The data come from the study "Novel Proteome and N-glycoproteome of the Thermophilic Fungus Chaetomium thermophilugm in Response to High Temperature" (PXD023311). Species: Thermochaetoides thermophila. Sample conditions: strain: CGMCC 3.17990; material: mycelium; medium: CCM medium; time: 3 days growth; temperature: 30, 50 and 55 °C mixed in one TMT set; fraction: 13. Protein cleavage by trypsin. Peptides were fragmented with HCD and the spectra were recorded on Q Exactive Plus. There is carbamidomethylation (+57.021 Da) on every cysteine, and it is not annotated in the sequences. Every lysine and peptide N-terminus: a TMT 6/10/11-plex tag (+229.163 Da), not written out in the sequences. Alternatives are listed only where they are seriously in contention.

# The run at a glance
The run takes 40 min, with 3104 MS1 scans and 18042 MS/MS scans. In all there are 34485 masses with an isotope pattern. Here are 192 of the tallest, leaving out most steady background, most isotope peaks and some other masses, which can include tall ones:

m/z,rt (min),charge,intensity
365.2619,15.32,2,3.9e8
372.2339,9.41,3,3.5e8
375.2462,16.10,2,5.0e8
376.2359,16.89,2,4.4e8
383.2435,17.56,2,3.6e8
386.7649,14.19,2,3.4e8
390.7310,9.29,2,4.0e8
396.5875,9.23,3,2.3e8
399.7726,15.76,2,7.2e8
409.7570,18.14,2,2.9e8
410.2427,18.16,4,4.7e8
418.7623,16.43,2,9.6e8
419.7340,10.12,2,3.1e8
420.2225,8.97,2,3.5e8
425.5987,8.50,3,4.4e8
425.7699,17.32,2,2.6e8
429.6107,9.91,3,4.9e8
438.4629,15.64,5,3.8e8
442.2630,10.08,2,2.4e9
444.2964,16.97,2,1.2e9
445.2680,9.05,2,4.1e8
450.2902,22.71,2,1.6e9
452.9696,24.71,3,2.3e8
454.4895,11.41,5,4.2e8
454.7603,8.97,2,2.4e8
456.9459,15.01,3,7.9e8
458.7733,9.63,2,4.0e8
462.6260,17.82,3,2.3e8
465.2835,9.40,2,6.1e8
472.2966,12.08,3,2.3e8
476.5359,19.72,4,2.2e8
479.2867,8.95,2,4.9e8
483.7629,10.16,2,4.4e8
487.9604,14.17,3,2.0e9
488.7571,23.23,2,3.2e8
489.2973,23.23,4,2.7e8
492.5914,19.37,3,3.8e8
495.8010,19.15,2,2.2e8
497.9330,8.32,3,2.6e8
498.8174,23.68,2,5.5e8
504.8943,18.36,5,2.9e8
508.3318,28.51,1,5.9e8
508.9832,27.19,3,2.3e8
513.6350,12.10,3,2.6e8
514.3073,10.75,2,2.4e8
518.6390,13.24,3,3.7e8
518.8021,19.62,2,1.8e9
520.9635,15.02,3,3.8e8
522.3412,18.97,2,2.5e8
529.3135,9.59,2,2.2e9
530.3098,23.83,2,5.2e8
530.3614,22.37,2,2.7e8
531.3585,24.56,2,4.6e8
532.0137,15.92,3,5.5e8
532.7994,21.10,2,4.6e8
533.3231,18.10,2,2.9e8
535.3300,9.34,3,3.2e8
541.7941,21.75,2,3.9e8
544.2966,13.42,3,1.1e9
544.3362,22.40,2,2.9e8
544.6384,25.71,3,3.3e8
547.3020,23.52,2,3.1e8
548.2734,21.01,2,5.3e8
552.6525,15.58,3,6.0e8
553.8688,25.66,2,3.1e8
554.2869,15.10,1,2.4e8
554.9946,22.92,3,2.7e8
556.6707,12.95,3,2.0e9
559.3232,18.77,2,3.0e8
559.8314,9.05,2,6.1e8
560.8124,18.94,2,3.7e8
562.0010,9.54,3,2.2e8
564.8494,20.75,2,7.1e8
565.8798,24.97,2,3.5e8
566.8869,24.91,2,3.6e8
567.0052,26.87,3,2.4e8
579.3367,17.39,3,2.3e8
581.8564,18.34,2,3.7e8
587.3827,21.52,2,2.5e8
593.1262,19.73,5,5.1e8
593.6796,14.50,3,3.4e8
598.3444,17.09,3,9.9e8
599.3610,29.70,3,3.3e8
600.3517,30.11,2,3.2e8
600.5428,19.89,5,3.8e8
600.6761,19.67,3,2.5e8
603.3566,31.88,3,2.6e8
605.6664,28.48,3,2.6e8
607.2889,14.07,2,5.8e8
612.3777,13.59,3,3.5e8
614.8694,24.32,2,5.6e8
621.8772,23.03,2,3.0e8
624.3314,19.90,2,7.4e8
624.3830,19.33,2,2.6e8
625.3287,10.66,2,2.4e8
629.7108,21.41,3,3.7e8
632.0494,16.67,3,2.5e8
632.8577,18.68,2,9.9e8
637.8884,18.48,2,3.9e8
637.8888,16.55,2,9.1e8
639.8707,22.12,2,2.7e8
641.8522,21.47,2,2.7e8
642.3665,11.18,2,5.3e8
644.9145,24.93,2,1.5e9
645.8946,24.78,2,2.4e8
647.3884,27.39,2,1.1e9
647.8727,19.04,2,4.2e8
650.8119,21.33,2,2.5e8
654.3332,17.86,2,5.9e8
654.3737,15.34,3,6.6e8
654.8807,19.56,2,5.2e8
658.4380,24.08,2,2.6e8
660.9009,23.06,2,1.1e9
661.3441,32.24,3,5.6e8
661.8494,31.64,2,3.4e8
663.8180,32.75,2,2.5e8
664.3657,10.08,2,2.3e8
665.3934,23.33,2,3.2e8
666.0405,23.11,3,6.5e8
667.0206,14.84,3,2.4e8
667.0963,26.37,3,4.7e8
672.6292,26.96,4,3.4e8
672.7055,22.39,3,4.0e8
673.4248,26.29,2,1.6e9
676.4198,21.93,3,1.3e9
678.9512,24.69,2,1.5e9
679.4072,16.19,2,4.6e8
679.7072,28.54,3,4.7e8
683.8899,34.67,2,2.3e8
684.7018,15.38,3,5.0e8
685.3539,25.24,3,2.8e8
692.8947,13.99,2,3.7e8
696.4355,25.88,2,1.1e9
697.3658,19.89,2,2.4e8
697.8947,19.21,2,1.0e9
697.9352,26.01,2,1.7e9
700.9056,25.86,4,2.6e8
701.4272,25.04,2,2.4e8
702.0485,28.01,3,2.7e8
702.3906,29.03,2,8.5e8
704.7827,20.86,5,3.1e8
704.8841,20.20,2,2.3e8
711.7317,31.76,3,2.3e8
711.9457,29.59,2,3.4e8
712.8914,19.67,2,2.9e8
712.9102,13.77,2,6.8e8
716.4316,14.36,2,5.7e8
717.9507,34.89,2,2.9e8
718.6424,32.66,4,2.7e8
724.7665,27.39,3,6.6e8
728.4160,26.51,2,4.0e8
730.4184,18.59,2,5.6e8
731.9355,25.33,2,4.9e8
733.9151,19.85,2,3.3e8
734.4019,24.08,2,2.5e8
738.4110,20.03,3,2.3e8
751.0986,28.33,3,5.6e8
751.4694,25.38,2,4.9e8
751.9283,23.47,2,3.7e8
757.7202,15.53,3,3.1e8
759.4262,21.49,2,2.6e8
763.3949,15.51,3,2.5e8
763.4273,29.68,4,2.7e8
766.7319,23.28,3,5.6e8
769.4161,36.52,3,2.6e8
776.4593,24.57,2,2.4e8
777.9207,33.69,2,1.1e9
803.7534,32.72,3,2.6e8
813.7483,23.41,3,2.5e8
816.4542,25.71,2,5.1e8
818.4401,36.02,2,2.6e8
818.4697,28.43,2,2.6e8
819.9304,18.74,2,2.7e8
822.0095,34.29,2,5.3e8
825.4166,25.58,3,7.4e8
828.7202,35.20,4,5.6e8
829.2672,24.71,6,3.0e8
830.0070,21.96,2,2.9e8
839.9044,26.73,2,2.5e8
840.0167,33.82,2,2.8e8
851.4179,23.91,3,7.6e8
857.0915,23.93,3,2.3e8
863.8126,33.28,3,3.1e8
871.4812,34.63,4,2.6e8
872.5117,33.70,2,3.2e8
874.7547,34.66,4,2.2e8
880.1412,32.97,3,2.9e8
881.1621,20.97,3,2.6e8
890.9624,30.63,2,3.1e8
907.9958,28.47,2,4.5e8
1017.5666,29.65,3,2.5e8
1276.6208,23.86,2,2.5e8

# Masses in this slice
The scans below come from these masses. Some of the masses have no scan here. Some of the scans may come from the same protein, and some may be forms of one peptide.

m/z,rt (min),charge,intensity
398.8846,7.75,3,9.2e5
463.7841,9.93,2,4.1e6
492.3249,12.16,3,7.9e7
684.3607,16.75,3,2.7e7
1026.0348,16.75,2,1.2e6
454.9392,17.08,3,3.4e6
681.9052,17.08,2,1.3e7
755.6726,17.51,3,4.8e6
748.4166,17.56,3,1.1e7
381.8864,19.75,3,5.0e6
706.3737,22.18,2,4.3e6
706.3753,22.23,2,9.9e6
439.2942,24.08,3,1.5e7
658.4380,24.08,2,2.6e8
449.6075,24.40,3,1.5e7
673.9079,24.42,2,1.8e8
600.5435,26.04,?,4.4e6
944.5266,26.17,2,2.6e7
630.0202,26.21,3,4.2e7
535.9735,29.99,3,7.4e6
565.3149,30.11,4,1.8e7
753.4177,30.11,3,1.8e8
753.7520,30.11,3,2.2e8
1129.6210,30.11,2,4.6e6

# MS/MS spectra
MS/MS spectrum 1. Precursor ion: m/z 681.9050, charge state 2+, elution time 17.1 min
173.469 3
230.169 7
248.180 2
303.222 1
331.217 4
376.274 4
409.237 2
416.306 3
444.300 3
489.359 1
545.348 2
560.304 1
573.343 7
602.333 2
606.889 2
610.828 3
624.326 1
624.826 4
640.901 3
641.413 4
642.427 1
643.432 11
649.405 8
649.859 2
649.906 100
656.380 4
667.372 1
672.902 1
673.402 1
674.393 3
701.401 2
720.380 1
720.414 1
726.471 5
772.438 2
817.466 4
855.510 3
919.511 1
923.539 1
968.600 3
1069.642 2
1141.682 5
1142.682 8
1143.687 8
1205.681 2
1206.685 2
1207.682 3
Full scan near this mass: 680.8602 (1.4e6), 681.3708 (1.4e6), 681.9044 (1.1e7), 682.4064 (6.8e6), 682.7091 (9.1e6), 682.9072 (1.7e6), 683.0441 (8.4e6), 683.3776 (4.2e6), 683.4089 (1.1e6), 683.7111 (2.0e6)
Assignment: TIEM(+15.99)PGLK
ID confidence: confident, 99%
Could also be: n/a
Source protein: Uncharacterized protein (CTHT_0003710, G0RZP6, Chaetomium thermophilum)
Ions assigned: 230.169 tag ion | 303.222 a1 | 331.217 b1 | 376.274 y1 | 416.306 a2 | 444.300 b2 | 489.359 y2 | 545.348 a3 | 573.343 b3 | 643.432 y4 | 649.906 precursor-CH4SO++ | 656.380 b4-CH4SO | 672.902 precursor-H2O++ | 673.402 precursor-H2O++ isotope | 720.380 b4 | 726.471 y5-CH4SO | 855.510 y6-CH4SO | 919.511 y6 | 923.539 b7-CH4SO | 968.600 y7-CH4SO
Probable second peptide in the scan: AATEVAQTDLPPTHPIR/3 at m/z 682.71, with 602.333 b4 | 701.401 b5 | 720.414 y6 | 772.438 b6 | 817.466 y7

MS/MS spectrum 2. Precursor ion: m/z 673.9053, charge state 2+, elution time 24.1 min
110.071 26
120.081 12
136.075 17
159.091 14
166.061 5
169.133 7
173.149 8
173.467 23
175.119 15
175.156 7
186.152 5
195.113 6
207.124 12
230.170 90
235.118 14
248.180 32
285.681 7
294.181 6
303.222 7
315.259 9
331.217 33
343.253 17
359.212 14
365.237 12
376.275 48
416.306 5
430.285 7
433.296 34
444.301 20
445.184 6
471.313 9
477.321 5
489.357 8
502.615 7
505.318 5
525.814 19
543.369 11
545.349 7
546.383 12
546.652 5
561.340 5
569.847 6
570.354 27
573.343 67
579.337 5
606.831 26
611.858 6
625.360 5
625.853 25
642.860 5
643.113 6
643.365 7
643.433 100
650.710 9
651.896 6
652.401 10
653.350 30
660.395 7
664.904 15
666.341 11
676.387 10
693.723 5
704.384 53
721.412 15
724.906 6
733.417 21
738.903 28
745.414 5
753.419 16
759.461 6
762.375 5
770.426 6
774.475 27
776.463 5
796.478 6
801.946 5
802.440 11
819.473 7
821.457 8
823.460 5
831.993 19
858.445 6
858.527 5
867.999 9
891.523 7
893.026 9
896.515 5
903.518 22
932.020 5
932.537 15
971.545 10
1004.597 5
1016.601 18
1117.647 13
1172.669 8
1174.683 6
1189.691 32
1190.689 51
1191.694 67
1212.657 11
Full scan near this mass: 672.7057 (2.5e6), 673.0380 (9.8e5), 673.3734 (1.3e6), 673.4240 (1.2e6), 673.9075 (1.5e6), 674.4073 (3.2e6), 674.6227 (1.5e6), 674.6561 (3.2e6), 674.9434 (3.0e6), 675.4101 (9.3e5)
Against scan 1, the neutral mass is about 16.00 Da lighter. Shared peaks include scan 1's b1, b2, b3, y1, y2 and y4. Moved by the same mass: that scan's b4 to 704.384, y6 to 903.518.
Assignment: TIEMPGLK
ID confidence: confident, 99%
Could also be: n/a
Source protein: Uncharacterized protein (CTHT_0003710, G0RZP6, Chaetomium thermophilum)
Ions assigned: 230.170 tag ion | 303.222 a1 | 331.217 b1 | 376.275 y1 | 416.306 a2 | 444.301 b2 | 489.357 y2 | 545.349 a3 | 546.383 y3 | 573.343 b3 | 643.433 y4 | 664.904 precursor-H2O++ | 676.387 a4 | 704.384 b4 | 774.475 y5 | 903.518 y6 | 971.545 b7 | 1016.601 y7

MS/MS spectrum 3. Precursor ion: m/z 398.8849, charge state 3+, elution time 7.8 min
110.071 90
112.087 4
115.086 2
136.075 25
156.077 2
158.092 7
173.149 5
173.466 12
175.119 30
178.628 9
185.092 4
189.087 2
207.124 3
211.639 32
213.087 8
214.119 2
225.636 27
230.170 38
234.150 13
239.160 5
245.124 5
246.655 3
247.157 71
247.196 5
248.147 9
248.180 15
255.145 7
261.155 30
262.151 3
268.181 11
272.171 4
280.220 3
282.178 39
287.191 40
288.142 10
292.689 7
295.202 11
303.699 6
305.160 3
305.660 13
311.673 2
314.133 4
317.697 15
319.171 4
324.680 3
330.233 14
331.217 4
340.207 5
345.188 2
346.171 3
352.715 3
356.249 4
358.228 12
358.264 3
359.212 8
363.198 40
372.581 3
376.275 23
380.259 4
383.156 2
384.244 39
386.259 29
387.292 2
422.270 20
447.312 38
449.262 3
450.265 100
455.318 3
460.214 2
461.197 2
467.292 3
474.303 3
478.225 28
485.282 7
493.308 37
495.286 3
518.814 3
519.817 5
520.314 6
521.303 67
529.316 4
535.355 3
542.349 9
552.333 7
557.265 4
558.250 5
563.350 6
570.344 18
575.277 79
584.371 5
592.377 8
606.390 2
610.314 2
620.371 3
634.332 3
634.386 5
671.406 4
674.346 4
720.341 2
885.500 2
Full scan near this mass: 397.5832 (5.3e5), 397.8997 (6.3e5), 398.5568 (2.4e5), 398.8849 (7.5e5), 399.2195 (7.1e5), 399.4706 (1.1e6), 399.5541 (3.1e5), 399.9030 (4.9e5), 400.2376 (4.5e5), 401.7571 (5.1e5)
Assignment: GPHVPDTSR
ID confidence: confident, 99%
Could also be: n/a
Source protein: threonine--tRNA ligase (CTHT_0048800, G0SB41, Chaetomium thermophilum)
Ions assigned: 110.071 imm. H | 112.087 imm. R-NH3 | 158.092 y1-NH3 | 175.119 y1 | 185.092 internal-PD-CO | 189.087 internal-TS | 213.087 internal-PD | 230.170 tag ion | 245.124 y2-NH3 | 261.155 b3++ | 262.151 y2 | 287.191 b1 | 288.142 y5++ | 314.133 internal-PDT | 345.188 y3-H2O | 346.171 y3-NH3 | 356.249 a2 | 359.212 b5++ | 363.198 y3 | 384.244 b2 | 460.214 y4-H2O | 461.197 y4-NH3 | 478.225 y4 | 493.308 a3 | 521.303 b3 | 557.265 y5-H2O | 558.250 y5-NH3 | 575.277 y5 | 592.377 a4 | 620.371 b4 | 674.346 y6

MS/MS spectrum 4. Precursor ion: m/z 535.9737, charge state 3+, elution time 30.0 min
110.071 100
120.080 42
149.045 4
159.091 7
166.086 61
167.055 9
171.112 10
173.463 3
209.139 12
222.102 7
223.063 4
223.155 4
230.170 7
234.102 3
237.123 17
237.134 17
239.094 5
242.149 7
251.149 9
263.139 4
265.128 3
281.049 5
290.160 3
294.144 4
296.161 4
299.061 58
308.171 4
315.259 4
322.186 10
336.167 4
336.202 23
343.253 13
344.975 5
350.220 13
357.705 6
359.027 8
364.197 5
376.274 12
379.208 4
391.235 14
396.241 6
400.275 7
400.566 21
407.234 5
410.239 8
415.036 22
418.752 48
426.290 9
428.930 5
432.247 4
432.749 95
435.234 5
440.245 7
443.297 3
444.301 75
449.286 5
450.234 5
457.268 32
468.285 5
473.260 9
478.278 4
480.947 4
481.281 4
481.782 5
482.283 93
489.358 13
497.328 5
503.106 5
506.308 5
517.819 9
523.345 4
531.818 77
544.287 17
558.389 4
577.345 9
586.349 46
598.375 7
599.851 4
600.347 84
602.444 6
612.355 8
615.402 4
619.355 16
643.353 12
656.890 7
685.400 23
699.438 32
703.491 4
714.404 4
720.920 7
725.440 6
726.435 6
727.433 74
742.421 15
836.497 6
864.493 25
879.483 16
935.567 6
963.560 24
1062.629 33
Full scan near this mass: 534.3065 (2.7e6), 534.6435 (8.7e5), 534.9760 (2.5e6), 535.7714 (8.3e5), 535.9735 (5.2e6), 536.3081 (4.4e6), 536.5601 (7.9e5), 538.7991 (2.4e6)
Assignment: LTPWHVVHLGAF
ID confidence: confident, 99%
Could also be: n/a
Source protein: NADH:flavin oxidoreductase/NADH oxidase N-terminal domain-containing protein (CTHT_0052870, G0SDS9, Chaetomium thermophilum)
Ions assigned: 110.071 imm. H | 120.080 imm. F | 159.091 imm. W | 166.086 y1 | 171.112 internal-LG | 209.139 internal-HV-CO | 223.155 internal-HL-CO | 230.170 tag ion | 237.123 y2 | 237.134 internal-HV | 242.149 internal-LGA | 251.149 internal-HL | 294.144 y3 | 308.171 internal-HLG | 315.259 a1 | 336.202 internal-HVV | 343.253 b1 | 350.220 internal-VHL | 379.208 internal-HLGA | 426.290 b2-H2O | 432.749 b5++ | 440.245 y8++ | 444.301 b2 | 449.286 internal-VVHL | 473.260 internal-HVVH | 482.283 b6++ | 523.345 b3-H2O | 531.818 b7++ | 544.287 y5 | 600.347 b8++ | 643.353 y6 | 656.890 b9++ | 685.400 b10++ | 699.438 a4 | 720.920 b11++ | 727.433 b4 | 742.421 y7 | 836.497 a5 | 864.493 b5 | 879.483 y8 | 935.567 a6 | 963.560 b6 | 1062.629 b7

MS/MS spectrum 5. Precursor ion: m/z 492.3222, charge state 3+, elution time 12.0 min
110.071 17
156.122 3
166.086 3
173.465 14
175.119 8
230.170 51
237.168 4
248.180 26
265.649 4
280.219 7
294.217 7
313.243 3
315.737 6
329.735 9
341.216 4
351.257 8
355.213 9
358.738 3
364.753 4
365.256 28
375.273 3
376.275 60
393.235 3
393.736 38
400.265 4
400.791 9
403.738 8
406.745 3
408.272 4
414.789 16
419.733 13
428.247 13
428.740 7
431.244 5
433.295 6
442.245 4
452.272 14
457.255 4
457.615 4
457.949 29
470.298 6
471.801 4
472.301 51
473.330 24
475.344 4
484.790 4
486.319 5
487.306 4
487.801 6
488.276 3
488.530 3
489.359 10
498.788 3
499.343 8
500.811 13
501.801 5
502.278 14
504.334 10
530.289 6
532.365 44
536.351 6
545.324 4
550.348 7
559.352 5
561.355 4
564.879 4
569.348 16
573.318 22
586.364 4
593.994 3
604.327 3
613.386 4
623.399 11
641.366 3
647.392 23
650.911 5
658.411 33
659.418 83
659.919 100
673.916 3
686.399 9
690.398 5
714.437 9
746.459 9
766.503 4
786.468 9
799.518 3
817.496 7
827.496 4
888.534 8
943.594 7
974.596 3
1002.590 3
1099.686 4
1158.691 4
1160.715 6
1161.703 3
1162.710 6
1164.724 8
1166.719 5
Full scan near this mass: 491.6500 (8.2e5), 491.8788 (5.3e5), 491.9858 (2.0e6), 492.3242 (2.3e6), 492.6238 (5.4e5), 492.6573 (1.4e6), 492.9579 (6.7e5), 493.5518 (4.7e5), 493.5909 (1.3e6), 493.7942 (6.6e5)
Assignment: KAAVN(+0.98)GVK
ID confidence: confident, 99%
Could also be: n/a
Source protein: Putative regulator of chromosome condensation protein (CTHT_0044600, G0S954, Chaetomium thermophilum)
Ions assigned: 230.170 tag ion | 294.217 b1++ | 329.735 b2++ | 365.256 b3++ | 376.275 y1 | 414.789 b4++ | 472.301 b5++ | 475.344 y2 | 486.319 precursor-H2O+++ | 500.811 b6++ | 532.365 y3 | 550.348 b7++ | 647.392 y4 | 746.459 y5 | 817.496 y6 | 888.534 y7 | 943.594 b5 | 1099.686 b7

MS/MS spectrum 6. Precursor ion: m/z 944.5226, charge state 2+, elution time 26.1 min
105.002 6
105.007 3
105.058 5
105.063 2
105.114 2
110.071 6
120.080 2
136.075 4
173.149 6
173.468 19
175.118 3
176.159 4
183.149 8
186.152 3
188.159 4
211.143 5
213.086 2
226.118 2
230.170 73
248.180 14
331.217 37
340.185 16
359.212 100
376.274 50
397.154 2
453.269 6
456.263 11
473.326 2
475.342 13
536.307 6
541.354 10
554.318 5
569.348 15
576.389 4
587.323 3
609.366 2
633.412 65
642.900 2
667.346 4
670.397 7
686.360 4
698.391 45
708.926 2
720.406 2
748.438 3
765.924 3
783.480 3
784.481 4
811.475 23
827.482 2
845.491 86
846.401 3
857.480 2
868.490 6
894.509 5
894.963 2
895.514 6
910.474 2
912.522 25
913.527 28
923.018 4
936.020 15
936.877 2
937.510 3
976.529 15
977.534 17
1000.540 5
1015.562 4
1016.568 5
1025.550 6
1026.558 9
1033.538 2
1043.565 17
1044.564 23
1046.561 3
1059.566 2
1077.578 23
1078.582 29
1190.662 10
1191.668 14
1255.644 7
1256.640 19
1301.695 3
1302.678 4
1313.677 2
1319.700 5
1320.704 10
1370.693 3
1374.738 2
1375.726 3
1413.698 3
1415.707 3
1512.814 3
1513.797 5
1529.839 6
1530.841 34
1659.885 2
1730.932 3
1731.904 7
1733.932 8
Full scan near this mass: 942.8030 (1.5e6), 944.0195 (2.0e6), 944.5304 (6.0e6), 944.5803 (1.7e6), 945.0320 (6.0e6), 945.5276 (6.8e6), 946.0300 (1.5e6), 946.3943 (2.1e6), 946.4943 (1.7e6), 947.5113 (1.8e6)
Assignment: EPIEITMPDGTVK
ID confidence: confident, 99%
Could also be: n/a
Source protein: threonine--tRNA ligase (CTHT_0048800, G0SB41, Chaetomium thermophilum)
Ions assigned: 183.149 internal-PI-CO | 211.143 internal-PI | 213.086 internal-PD | 230.170 tag ion | 331.217 a1 | 340.185 internal-PIE | 359.212 b1 | 376.274 y1 | 453.269 internal-PIEI | 456.263 b2 | 475.342 y2 | 541.354 a3 | 554.318 internal-PIEIT | 569.348 b3 | 576.389 y3 | 587.323 y9-NH3++ | 633.412 y4 | 670.397 a4 | 698.391 b4 | 748.438 y5 | 783.480 a5 | 811.475 b5 | 827.482 y6-H2O | 845.491 y6 | 894.509 b6-H2O | 912.522 b6 | 913.527 b6 isotope | 936.020 precursor-NH3++ | 976.529 y7 | 977.534 y7 isotope | 1015.562 a7 | 1025.550 b7-H2O | 1043.565 b7 | 1059.566 y8-H2O | 1077.578 y8 | 1078.582 y8 isotope | 1190.662 y9 | 1191.668 y9 isotope | 1255.644 b9 | 1301.695 y10-H2O | 1302.678 y10-NH3 | 1319.700 y10 | 1413.698 b11 | 1512.814 y12-NH3 | 1529.839 y12

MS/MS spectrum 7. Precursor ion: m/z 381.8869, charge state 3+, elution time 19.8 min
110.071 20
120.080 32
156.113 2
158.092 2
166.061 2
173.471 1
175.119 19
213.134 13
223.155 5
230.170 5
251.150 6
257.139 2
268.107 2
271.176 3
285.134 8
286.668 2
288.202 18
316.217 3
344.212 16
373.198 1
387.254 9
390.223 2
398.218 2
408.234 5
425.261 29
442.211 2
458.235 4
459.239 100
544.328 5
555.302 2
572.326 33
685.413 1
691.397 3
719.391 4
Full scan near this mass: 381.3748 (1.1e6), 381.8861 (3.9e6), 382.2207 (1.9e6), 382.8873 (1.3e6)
Assignment: NDLFHLR
ID confidence: confident, 99%
Could also be: n/a
Source protein: DUF3500 domain-containing protein (CTHT_0059850, G0SEV6, Chaetomium thermophilum)
Ions assigned: 110.071 imm. H | 120.080 imm. F | 158.092 y1-NH3 | 175.119 y1 | 213.134 y3++ | 223.155 internal-HL-CO | 230.170 tag ion | 251.150 internal-HL | 257.139 internal-FH-CO | 271.176 y2-NH3 | 285.134 internal-FH | 286.668 y4++ | 288.202 y2 | 316.217 a1 | 344.212 b1 | 398.218 internal-LFH | 408.234 y3-NH3 | 425.261 y3 | 442.211 b2-NH3 | 459.239 b2 | 544.328 a3 | 555.302 b3-NH3 | 572.326 b3 | 685.413 y5 | 691.397 a4 | 719.391 b4

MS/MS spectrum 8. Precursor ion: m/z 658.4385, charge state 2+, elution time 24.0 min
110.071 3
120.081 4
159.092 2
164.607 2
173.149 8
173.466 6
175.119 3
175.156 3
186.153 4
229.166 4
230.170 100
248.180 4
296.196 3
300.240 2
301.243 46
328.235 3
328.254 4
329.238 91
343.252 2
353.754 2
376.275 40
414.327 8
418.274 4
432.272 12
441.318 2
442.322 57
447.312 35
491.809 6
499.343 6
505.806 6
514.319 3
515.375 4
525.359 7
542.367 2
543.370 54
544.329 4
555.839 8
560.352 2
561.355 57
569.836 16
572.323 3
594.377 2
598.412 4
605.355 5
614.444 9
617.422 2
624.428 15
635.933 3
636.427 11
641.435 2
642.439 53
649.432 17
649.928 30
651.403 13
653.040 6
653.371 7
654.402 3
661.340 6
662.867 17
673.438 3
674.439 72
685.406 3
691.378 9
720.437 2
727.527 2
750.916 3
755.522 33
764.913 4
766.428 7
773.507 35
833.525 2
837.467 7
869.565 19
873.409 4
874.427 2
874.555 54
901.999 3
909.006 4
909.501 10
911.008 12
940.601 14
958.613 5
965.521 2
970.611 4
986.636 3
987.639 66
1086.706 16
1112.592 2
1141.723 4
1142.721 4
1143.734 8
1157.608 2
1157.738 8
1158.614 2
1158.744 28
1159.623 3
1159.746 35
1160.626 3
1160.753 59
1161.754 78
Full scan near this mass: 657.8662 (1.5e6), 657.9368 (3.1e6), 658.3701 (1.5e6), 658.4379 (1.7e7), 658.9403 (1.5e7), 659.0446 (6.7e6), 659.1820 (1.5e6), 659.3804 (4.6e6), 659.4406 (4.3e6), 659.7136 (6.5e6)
Assignment: VLTVINAK
ID confidence: confident, 99%
Could also be: n/a
Source protein: Dolichyl-diphosphooligosaccharide--protein glycosyltransferase subunit STT3 (CTHT_0009650, G0S0D7, Chaetomium thermophilum)
Ions assigned: 230.170 tag ion | 301.243 a1 | 329.238 b1 | 376.275 y1 | 414.327 a2 | 442.322 b2 | 447.312 y2 | 515.375 a3 | 525.359 b3-H2O | 543.370 b3 | 544.329 y3-NH3 | 561.355 y3 | 614.444 a4 | 624.428 b4-H2O | 642.439 b4 | 649.432 precursor-H2O++ | 649.928 precursor-NH3++ | 674.439 y4 | 727.527 a5 | 755.522 b5 | 773.507 y5 | 869.565 b6 | 874.555 y6 | 940.601 b7 | 970.611 y7-NH3 | 987.639 y7

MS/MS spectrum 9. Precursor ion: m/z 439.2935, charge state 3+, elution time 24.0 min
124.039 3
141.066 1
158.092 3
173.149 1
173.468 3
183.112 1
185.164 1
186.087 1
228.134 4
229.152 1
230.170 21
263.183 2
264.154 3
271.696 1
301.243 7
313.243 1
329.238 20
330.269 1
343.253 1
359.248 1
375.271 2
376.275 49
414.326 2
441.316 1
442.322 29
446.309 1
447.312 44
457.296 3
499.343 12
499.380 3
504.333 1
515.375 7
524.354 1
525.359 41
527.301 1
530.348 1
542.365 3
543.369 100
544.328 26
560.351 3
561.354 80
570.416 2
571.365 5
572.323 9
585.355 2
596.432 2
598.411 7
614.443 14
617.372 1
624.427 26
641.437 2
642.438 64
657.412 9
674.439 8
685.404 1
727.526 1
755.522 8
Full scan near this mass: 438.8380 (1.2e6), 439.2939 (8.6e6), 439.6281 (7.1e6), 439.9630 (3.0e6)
The same neutral mass as scan 8, at another charge and at about the same time. Shared peaks include scan 8's b2, b3, b4, b5, y1, y2, y3 and y4.
Assignment: VLTVINAK
ID confidence: confident, 99%
Could also be: n/a
Source protein: Dolichyl-diphosphooligosaccharide--protein glycosyltransferase subunit STT3 (CTHT_0009650, G0S0D7, Chaetomium thermophilum)
Ions assigned: 158.092 internal-NA-CO | 186.087 internal-NA | 228.134 internal-IN | 230.170 tag ion | 301.243 a1 | 329.238 b1 | 359.248 y1-NH3 | 376.275 y1 | 414.326 a2 | 442.322 b2 | 447.312 y2 | 515.375 a3 | 525.359 b3-H2O | 543.369 b3 | 544.328 y3-NH3 | 561.354 y3 | 614.443 a4 | 624.427 b4-H2O | 642.438 b4 | 657.412 y4-NH3 | 674.439 y4 | 727.526 a5 | 755.522 b5

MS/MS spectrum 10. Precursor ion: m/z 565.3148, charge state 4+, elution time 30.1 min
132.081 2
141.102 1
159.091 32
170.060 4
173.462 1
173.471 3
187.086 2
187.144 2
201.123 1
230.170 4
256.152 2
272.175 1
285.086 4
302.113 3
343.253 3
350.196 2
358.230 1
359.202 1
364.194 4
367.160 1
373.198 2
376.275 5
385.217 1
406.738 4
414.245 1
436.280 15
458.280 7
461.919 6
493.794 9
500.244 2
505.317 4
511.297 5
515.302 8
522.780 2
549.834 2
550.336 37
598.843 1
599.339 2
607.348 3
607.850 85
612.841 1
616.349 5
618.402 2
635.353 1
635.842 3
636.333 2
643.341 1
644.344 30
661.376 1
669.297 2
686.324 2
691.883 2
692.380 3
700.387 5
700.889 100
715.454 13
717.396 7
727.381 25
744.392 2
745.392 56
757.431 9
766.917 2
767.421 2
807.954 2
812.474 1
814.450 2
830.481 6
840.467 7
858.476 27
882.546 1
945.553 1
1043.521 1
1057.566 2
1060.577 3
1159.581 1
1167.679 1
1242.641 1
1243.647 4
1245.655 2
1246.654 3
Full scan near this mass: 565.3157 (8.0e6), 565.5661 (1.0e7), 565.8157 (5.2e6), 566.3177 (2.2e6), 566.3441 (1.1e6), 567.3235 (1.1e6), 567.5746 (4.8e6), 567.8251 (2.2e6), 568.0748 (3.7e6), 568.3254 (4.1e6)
Assignment: IDGETLWDLDRPLEK
ID confidence: confident, 99%
Could also be: n/a
Source protein: threonine--tRNA ligase (CTHT_0048800, G0SB41, Chaetomium thermophilum)
Ions assigned: 159.091 imm. W | 230.170 tag ion | 302.113 internal-WD | 343.253 b1 | 358.230 y4++ | 376.275 y1 | 385.217 internal-LDR | 436.280 y5++ | 458.280 b2 | 493.794 y6++ | 500.244 internal-DLDR | 505.317 y2 | 515.302 b3 | 550.336 y7++ | 598.843 y8-H2O++ | 599.339 y8-NH3++ | 607.850 y8++ | 616.349 a4 | 618.402 y3 | 644.344 b4 | 691.883 y9-H2O++ | 692.380 y9-NH3++ | 700.889 y9++ | 715.454 y4 | 717.396 a5 | 727.381 b5-H2O | 745.392 b5 | 757.431 y10++ | 807.954 y11++ | 830.481 a6 | 840.467 b6-H2O | 858.476 b6 | 1159.581 b8

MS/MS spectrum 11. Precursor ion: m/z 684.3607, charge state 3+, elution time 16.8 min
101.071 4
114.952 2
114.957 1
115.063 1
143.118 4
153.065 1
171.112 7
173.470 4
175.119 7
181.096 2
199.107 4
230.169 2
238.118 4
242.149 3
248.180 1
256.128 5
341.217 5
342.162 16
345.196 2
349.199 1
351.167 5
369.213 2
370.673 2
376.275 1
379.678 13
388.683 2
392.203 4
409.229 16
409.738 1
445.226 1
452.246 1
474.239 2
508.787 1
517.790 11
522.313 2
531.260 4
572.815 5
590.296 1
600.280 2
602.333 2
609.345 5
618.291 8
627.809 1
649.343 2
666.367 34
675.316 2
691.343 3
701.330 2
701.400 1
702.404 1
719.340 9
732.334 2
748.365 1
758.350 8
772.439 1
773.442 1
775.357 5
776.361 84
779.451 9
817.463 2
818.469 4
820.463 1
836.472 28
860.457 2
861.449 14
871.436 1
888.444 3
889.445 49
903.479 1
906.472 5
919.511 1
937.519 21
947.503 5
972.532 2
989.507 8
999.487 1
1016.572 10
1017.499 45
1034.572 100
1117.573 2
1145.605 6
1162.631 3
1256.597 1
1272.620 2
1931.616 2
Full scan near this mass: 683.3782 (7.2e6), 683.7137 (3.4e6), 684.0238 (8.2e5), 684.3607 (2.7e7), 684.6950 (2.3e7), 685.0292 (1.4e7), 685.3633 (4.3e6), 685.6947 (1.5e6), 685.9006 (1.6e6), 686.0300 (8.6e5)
Assignment: DEGSTGLQPTGIGSLPHR
ID confidence: confident, 99%
Could also be: n/a
Source protein: Putative regulator of chromosome condensation protein (CTHT_0044600, G0S954, Chaetomium thermophilum)
Ions assigned: 101.071 imm. Q | 143.118 internal-GL-CO | 171.112 internal-GL | 175.119 y1 | 181.096 internal-PT-H2O | 199.107 internal-PT | 230.169 tag ion | 238.118 internal-PTG-H2O | 242.149 internal-LQ | 256.128 internal-PTG | 345.196 b1 | 369.213 internal-PTGI | 392.203 y3-NH3 | 409.229 y3 | 409.738 y8-H2O++ | 474.239 b2 | 508.787 y10-H2O++ | 517.790 y10++ | 522.313 y4 | 531.260 b3 | 572.815 y11-H2O++ | 590.296 a4 | 600.280 b4-H2O | 609.345 y5 | 618.291 b4 | 649.343 y6-NH3 | 666.367 y6 | 691.343 a5 | 701.330 b5-H2O | 719.340 b5 | 748.365 a6 | 758.350 b6-H2O | 776.361 b6 | 779.451 y7 | 818.469 y8-H2O | 836.472 y8 | 861.449 a7 | 871.436 b7-H2O | 889.445 b7 | 919.511 y9-H2O | 937.519 y9 | 989.507 a8 | 999.487 b8-H2O | 1017.499 b8 | 1034.572 y10 | 1145.605 y11-NH3 | 1162.631 y11 | 1272.620 b11

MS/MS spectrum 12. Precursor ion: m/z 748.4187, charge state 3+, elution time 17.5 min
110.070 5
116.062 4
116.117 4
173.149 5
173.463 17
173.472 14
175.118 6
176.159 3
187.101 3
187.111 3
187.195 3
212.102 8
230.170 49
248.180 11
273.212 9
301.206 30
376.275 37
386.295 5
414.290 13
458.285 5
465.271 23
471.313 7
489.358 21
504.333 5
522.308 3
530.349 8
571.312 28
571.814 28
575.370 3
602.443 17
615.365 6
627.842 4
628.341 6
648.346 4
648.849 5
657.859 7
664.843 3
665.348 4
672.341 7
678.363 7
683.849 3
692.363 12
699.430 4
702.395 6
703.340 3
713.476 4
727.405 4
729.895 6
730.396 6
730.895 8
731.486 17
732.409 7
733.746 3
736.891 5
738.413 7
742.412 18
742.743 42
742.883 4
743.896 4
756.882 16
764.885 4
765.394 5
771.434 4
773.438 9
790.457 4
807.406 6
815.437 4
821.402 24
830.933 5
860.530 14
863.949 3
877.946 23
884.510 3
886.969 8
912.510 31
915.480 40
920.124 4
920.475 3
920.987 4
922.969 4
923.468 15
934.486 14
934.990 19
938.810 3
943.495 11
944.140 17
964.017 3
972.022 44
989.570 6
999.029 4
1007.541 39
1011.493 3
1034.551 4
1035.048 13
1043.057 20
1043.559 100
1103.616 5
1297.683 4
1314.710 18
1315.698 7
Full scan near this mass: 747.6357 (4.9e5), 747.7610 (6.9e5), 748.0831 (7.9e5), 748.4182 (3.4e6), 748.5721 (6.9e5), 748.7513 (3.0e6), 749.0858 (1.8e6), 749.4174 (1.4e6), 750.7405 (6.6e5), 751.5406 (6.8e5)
Assignment: ALGGSSARPNNEEELLK
ID confidence: confident, 99%
Could also be: n/a
Source protein: 3'(2'),5'-bisphosphate nucleotidase (CTHT_0019330, G0S319, Chaetomium thermophilum)
Ions assigned: 212.102 internal-PN | 230.170 tag ion | 273.212 a1 | 301.206 b1 | 376.275 y1 | 386.295 a2 | 414.290 b2 | 465.271 b8++ | 471.313 b3 | 489.358 y2 | 602.443 y3 | 615.365 b5 | 627.842 b11++ | 628.341 b11++ isotope | 648.346 y16+++ | 648.849 y9-H2O++ | 657.859 y9++ | 683.849 b12-NH3++ | 692.363 b12++ | 702.395 b6 | 713.476 y4-H2O | 731.486 y4 | 742.412 precursor-H2O+++ | 742.743 precursor-NH3+++ | 756.882 b13++ | 771.434 y11++ | 773.438 b7 | 821.402 b14++ | 860.530 y5 | 877.946 b15++ | 886.969 y14++ | 912.510 b8-NH3 | 915.480 y15++ | 934.486 b16++ | 934.990 b16++ isotope | 972.022 y16++ | 989.570 y6 | 1103.616 y7 | 1297.683 y9-NH3 | 1314.710 y9

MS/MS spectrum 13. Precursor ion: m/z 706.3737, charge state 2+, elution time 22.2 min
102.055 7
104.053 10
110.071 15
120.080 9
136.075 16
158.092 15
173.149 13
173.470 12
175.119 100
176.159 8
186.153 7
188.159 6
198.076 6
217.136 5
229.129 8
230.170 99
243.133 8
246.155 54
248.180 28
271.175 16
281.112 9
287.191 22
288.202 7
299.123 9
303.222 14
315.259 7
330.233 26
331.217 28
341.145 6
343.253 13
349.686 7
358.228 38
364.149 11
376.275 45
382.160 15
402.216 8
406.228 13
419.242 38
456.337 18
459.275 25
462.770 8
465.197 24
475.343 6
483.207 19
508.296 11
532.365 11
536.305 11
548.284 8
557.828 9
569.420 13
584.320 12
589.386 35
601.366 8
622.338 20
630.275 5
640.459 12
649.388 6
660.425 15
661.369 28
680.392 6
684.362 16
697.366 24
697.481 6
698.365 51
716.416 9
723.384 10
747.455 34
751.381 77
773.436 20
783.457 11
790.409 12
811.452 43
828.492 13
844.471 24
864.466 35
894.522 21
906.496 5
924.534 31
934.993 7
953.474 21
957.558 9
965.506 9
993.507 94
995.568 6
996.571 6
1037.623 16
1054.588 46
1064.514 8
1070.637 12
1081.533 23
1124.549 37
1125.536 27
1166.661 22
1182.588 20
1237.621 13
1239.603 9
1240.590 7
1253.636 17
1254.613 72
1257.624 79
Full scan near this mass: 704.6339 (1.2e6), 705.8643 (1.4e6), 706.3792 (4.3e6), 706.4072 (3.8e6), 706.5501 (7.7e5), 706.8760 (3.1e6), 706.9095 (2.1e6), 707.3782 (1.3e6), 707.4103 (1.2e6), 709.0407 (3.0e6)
Assignment: TQYEIEMIR
ID confidence: confident, 99%
Could also be: n/a
Source protein: Xaa-Pro aminopeptidase (CTHT_0024740, G0S5L9, Chaetomium thermophilum)
Ions assigned: 102.055 imm. E | 104.053 imm. M | 136.075 imm. Y | 158.092 y1-NH3 | 175.119 y1 | 230.170 tag ion | 271.175 y2-NH3 | 288.202 y2 | 303.222 a1 | 331.217 b1 | 402.216 y3-NH3 | 419.242 y3 | 459.275 b2 | 548.284 y4 | 622.338 b3 | 661.369 y5 | 697.366 precursor-H2O++ | 723.384 a4 | 751.381 b4 | 790.409 y6 | 864.466 b5 | 953.474 y7 | 965.506 a6 | 993.507 b6 | 1064.514 y8-NH3 | 1081.533 y8 | 1124.549 b7 | 1237.621 b8

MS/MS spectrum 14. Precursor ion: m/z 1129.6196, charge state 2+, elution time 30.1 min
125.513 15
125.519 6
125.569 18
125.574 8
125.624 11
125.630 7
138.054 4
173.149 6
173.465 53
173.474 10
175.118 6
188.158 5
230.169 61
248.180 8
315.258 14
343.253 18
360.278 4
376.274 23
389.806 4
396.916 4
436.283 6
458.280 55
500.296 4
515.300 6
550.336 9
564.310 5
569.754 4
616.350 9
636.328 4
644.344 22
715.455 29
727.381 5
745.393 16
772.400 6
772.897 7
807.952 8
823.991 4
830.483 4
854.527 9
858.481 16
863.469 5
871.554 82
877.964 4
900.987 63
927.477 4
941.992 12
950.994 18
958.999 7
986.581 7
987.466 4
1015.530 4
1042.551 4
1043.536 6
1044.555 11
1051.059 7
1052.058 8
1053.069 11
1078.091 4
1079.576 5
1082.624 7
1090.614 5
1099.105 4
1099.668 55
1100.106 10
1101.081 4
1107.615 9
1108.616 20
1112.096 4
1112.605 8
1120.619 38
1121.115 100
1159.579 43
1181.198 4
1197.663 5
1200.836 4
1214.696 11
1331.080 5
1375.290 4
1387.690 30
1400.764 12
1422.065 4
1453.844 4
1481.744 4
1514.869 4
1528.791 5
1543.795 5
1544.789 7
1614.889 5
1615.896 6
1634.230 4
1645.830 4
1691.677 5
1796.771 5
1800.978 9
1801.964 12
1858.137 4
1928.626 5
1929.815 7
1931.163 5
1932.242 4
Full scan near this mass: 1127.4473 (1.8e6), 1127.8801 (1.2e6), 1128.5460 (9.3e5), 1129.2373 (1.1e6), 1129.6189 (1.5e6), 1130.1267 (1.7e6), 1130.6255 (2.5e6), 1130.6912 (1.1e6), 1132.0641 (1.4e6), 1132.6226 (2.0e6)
The same neutral mass as scan 10, at another charge and at about the same time. Shared peaks include scan 10's b4, b5, b6, b8, y1, y4, y7++ and y11++.
Assignment: IDGETLWDLDRPLEK
ID confidence: confident, 99%
Could also be: n/a
Source protein: threonine--tRNA ligase (CTHT_0048800, G0SB41, Chaetomium thermophilum)
Ions assigned: 230.169 tag ion | 315.258 a1 | 343.253 b1 | 376.274 y1 | 458.280 b2 | 515.300 b3 | 550.336 y7++ | 616.350 a4 | 644.344 b4 | 715.455 y4 | 727.381 b5-H2O | 745.393 b5 | 772.400 b11++ | 772.897 b11++ isotope | 807.952 y11++ | 830.483 a6 | 854.527 y5-NH3 | 858.481 b6 | 863.469 y12-H2O++ | 871.554 y5 | 900.987 y13++ | 941.992 b14++ | 986.581 y6 | 1044.555 b7 | 1099.668 y7 | 1120.619 precursor-H2O++ | 1121.115 precursor-NH3++ | 1159.579 b8 | 1197.663 y8-NH3 | 1214.696 y8 | 1387.690 b10 | 1400.764 y9 | 1543.795 b11 | 1544.789 b11 isotope | 1614.889 y11 | 1615.896 y11 isotope | 1800.978 y13

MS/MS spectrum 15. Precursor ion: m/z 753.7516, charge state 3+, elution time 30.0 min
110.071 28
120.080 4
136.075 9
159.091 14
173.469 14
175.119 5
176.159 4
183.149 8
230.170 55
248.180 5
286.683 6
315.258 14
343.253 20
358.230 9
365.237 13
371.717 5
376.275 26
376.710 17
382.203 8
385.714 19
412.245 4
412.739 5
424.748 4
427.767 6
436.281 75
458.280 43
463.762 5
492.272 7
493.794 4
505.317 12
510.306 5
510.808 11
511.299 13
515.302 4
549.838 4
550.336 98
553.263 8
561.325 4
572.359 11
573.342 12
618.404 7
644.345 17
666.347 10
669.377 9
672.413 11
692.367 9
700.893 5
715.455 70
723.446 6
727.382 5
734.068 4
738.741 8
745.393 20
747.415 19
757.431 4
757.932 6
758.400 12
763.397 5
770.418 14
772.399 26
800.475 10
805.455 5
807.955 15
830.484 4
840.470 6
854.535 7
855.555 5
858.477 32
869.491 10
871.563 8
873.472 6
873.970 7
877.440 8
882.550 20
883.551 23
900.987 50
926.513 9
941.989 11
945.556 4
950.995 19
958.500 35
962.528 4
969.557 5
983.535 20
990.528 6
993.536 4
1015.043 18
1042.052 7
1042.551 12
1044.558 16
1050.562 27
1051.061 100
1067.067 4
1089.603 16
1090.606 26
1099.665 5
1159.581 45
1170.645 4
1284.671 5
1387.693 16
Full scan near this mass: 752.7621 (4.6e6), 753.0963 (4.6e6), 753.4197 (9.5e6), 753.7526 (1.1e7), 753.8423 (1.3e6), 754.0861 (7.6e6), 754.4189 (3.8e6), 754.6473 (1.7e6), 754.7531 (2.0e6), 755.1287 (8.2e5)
Assignment: IDGETLWDLDRPLEK selected as M+1
ID confidence: confident, 99%
Could also be: n/a
Source protein: threonine--tRNA ligase (CTHT_0048800, G0SB41, Chaetomium thermophilum)
Ions assigned: 159.091 imm. W | 230.170 tag ion | 315.258 a1 | 343.253 b1 | 358.230 y4++ | 376.275 y1 | 427.767 y5-NH3++ | 436.281 y5++ | 458.280 b2 | 493.794 y6++ | 505.317 y2 | 515.302 b3 | 550.336 y7++ | 618.404 y3 | 644.345 b4 | 700.893 y9++ | 715.455 y4 | 727.382 b5-H2O | 745.393 b5 | 747.415 precursor-H2O+++ | 757.431 y10++ | 757.932 y10++ isotope | 763.397 b11-H2O++ | 772.399 b11++ | 807.955 y11++ | 830.484 a6 | 840.470 b6-H2O | 854.535 y5-NH3 | 858.477 b6 | 871.563 y5 | 900.987 y13++ | 941.989 b14++ | 958.500 y14++ | 969.557 y6-NH3 | 1044.558 b7 | 1099.665 y7 | 1159.581 b8 | 1387.693 b10

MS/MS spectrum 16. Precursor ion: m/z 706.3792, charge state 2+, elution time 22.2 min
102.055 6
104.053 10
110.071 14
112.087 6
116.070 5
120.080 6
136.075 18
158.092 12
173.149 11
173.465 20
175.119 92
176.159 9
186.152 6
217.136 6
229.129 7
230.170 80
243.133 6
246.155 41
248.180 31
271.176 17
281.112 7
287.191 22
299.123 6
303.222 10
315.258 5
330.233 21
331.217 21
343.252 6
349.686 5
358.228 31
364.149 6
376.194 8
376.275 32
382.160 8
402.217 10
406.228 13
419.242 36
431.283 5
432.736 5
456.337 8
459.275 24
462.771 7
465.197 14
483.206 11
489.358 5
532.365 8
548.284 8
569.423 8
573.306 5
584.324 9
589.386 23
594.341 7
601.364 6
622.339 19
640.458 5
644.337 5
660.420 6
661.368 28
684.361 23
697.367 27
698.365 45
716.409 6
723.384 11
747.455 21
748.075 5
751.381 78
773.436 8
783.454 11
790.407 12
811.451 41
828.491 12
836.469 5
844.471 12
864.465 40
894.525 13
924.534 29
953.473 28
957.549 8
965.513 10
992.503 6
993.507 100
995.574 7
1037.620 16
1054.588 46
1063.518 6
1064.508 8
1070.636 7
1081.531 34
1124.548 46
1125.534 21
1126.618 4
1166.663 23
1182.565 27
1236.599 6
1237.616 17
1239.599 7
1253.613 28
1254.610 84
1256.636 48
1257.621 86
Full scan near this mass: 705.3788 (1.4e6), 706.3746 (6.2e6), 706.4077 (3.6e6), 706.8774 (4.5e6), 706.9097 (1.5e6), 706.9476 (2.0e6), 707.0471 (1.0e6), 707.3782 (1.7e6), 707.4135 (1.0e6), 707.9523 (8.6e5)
The same precursor as scan 13 and at about the same time. Shared peaks include that scan's b7, y1, y3, y4, y5, y6, y7 and y8.
Assignment: TQYEIEMIR
ID confidence: fairly confident, 90%
Could also be: n/a
Source protein: Xaa-Pro aminopeptidase (CTHT_0024740, G0S5L9, Chaetomium thermophilum)
Ions assigned: 102.055 imm. E | 104.053 imm. M | 112.087 imm. R-NH3 | 136.075 imm. Y | 158.092 y1-NH3 | 175.119 y1 | 230.170 tag ion | 271.176 y2-NH3 | 303.222 a1 | 331.217 b1 | 402.217 y3-NH3 | 419.242 y3 | 431.283 a2 | 459.275 b2 | 548.284 y4 | 594.341 a3 | 622.339 b3 | 644.337 y5-NH3 | 661.368 y5 | 697.367 precursor-H2O++ | 723.384 a4 | 751.381 b4 | 790.407 y6 | 836.469 a5 | 864.465 b5 | 953.473 y7 | 965.513 a6 | 993.507 b6 | 1063.518 y8-H2O | 1064.508 y8-NH3 | 1081.531 y8 | 1124.548 b7

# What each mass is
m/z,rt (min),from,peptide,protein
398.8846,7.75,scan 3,GPHVPDTSR,threonine--tRNA ligase (G0SB41)
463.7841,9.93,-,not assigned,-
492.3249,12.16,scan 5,KAAVN(+0.98)GVK,Putative regulator of chromosome condensation protein (G0S954)
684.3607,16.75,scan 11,DEGSTGLQPTGIGSLPHR,Putative regulator of chromosome condensation protein (G0S954)
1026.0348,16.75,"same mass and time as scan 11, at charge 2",DEGSTGLQPTGIGSLPHR,Putative regulator of chromosome condensation protein (G0S954)
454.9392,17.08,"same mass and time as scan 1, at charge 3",TIEM(+15.99)PGLK,Uncharacterized protein (G0RZP6)
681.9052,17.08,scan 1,TIEM(+15.99)PGLK,Uncharacterized protein (G0RZP6)
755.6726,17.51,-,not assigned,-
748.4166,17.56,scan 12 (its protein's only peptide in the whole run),ALGGSSARPNNEEELLK,"3'(2'),5'-bisphosphate nucleotidase (G0S319) (rests on one peptide)"
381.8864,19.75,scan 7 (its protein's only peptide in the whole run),NDLFHLR,DUF3500 domain-containing protein (G0SEV6) (rests on one peptide)
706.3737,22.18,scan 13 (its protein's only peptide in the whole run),TQYEIEMIR,Xaa-Pro aminopeptidase (G0S5L9) (rests on one peptide)
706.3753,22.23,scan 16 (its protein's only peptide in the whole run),TQYEIEMIR,Xaa-Pro aminopeptidase (G0S5L9) (rests on one peptide)
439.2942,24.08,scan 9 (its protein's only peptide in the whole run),VLTVINAK,Dolichyl-diphosphooligosaccharide--protein glycosyltransferase subunit STT3 (G0S0D7) (rests on one peptide)
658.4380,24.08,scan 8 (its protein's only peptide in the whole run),VLTVINAK,Dolichyl-diphosphooligosaccharide--protein glycosyltransferase subunit STT3 (G0S0D7) (rests on one peptide)
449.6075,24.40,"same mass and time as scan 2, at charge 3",TIEMPGLK,Uncharacterized protein (G0RZP6)
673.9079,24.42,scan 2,TIEMPGLK,Uncharacterized protein (G0RZP6)
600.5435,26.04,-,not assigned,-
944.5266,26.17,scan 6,EPIEITMPDGTVK,threonine--tRNA ligase (G0SB41)
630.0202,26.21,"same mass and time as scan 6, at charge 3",EPIEITMPDGTVK,threonine--tRNA ligase (G0SB41)
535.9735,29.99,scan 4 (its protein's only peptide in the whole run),LTPWHVVHLGAF,NADH:flavin oxidoreductase/NADH oxidase N-terminal domain-containing protein (G0SDS9) (rests on one peptide)
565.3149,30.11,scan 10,IDGETLWDLDRPLEK,threonine--tRNA ligase (G0SB41)
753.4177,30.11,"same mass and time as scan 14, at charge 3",IDGETLWDLDRPLEK,threonine--tRNA ligase (G0SB41)
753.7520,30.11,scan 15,IDGETLWDLDRPLEK selected as M+1,threonine--tRNA ligase (G0SB41)
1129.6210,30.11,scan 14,IDGETLWDLDRPLEK,threonine--tRNA ligase (G0SB41)

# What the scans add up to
- Scans 3, 6, 10, 14 and 15: 3 peptides of threonine--tRNA ligase (CTHT_0048800, G0SB41, Chaetomium thermophilum). These scans cover residues 70-82, 111-125 and 255-263 of its 788 residues.
- Scans 5 and 11: 2 peptides of Putative regulator of chromosome condensation protein (CTHT_0044600, G0S954, Chaetomium thermophilum). These scans cover residues 88-95 and 404-421 of its 623 residues.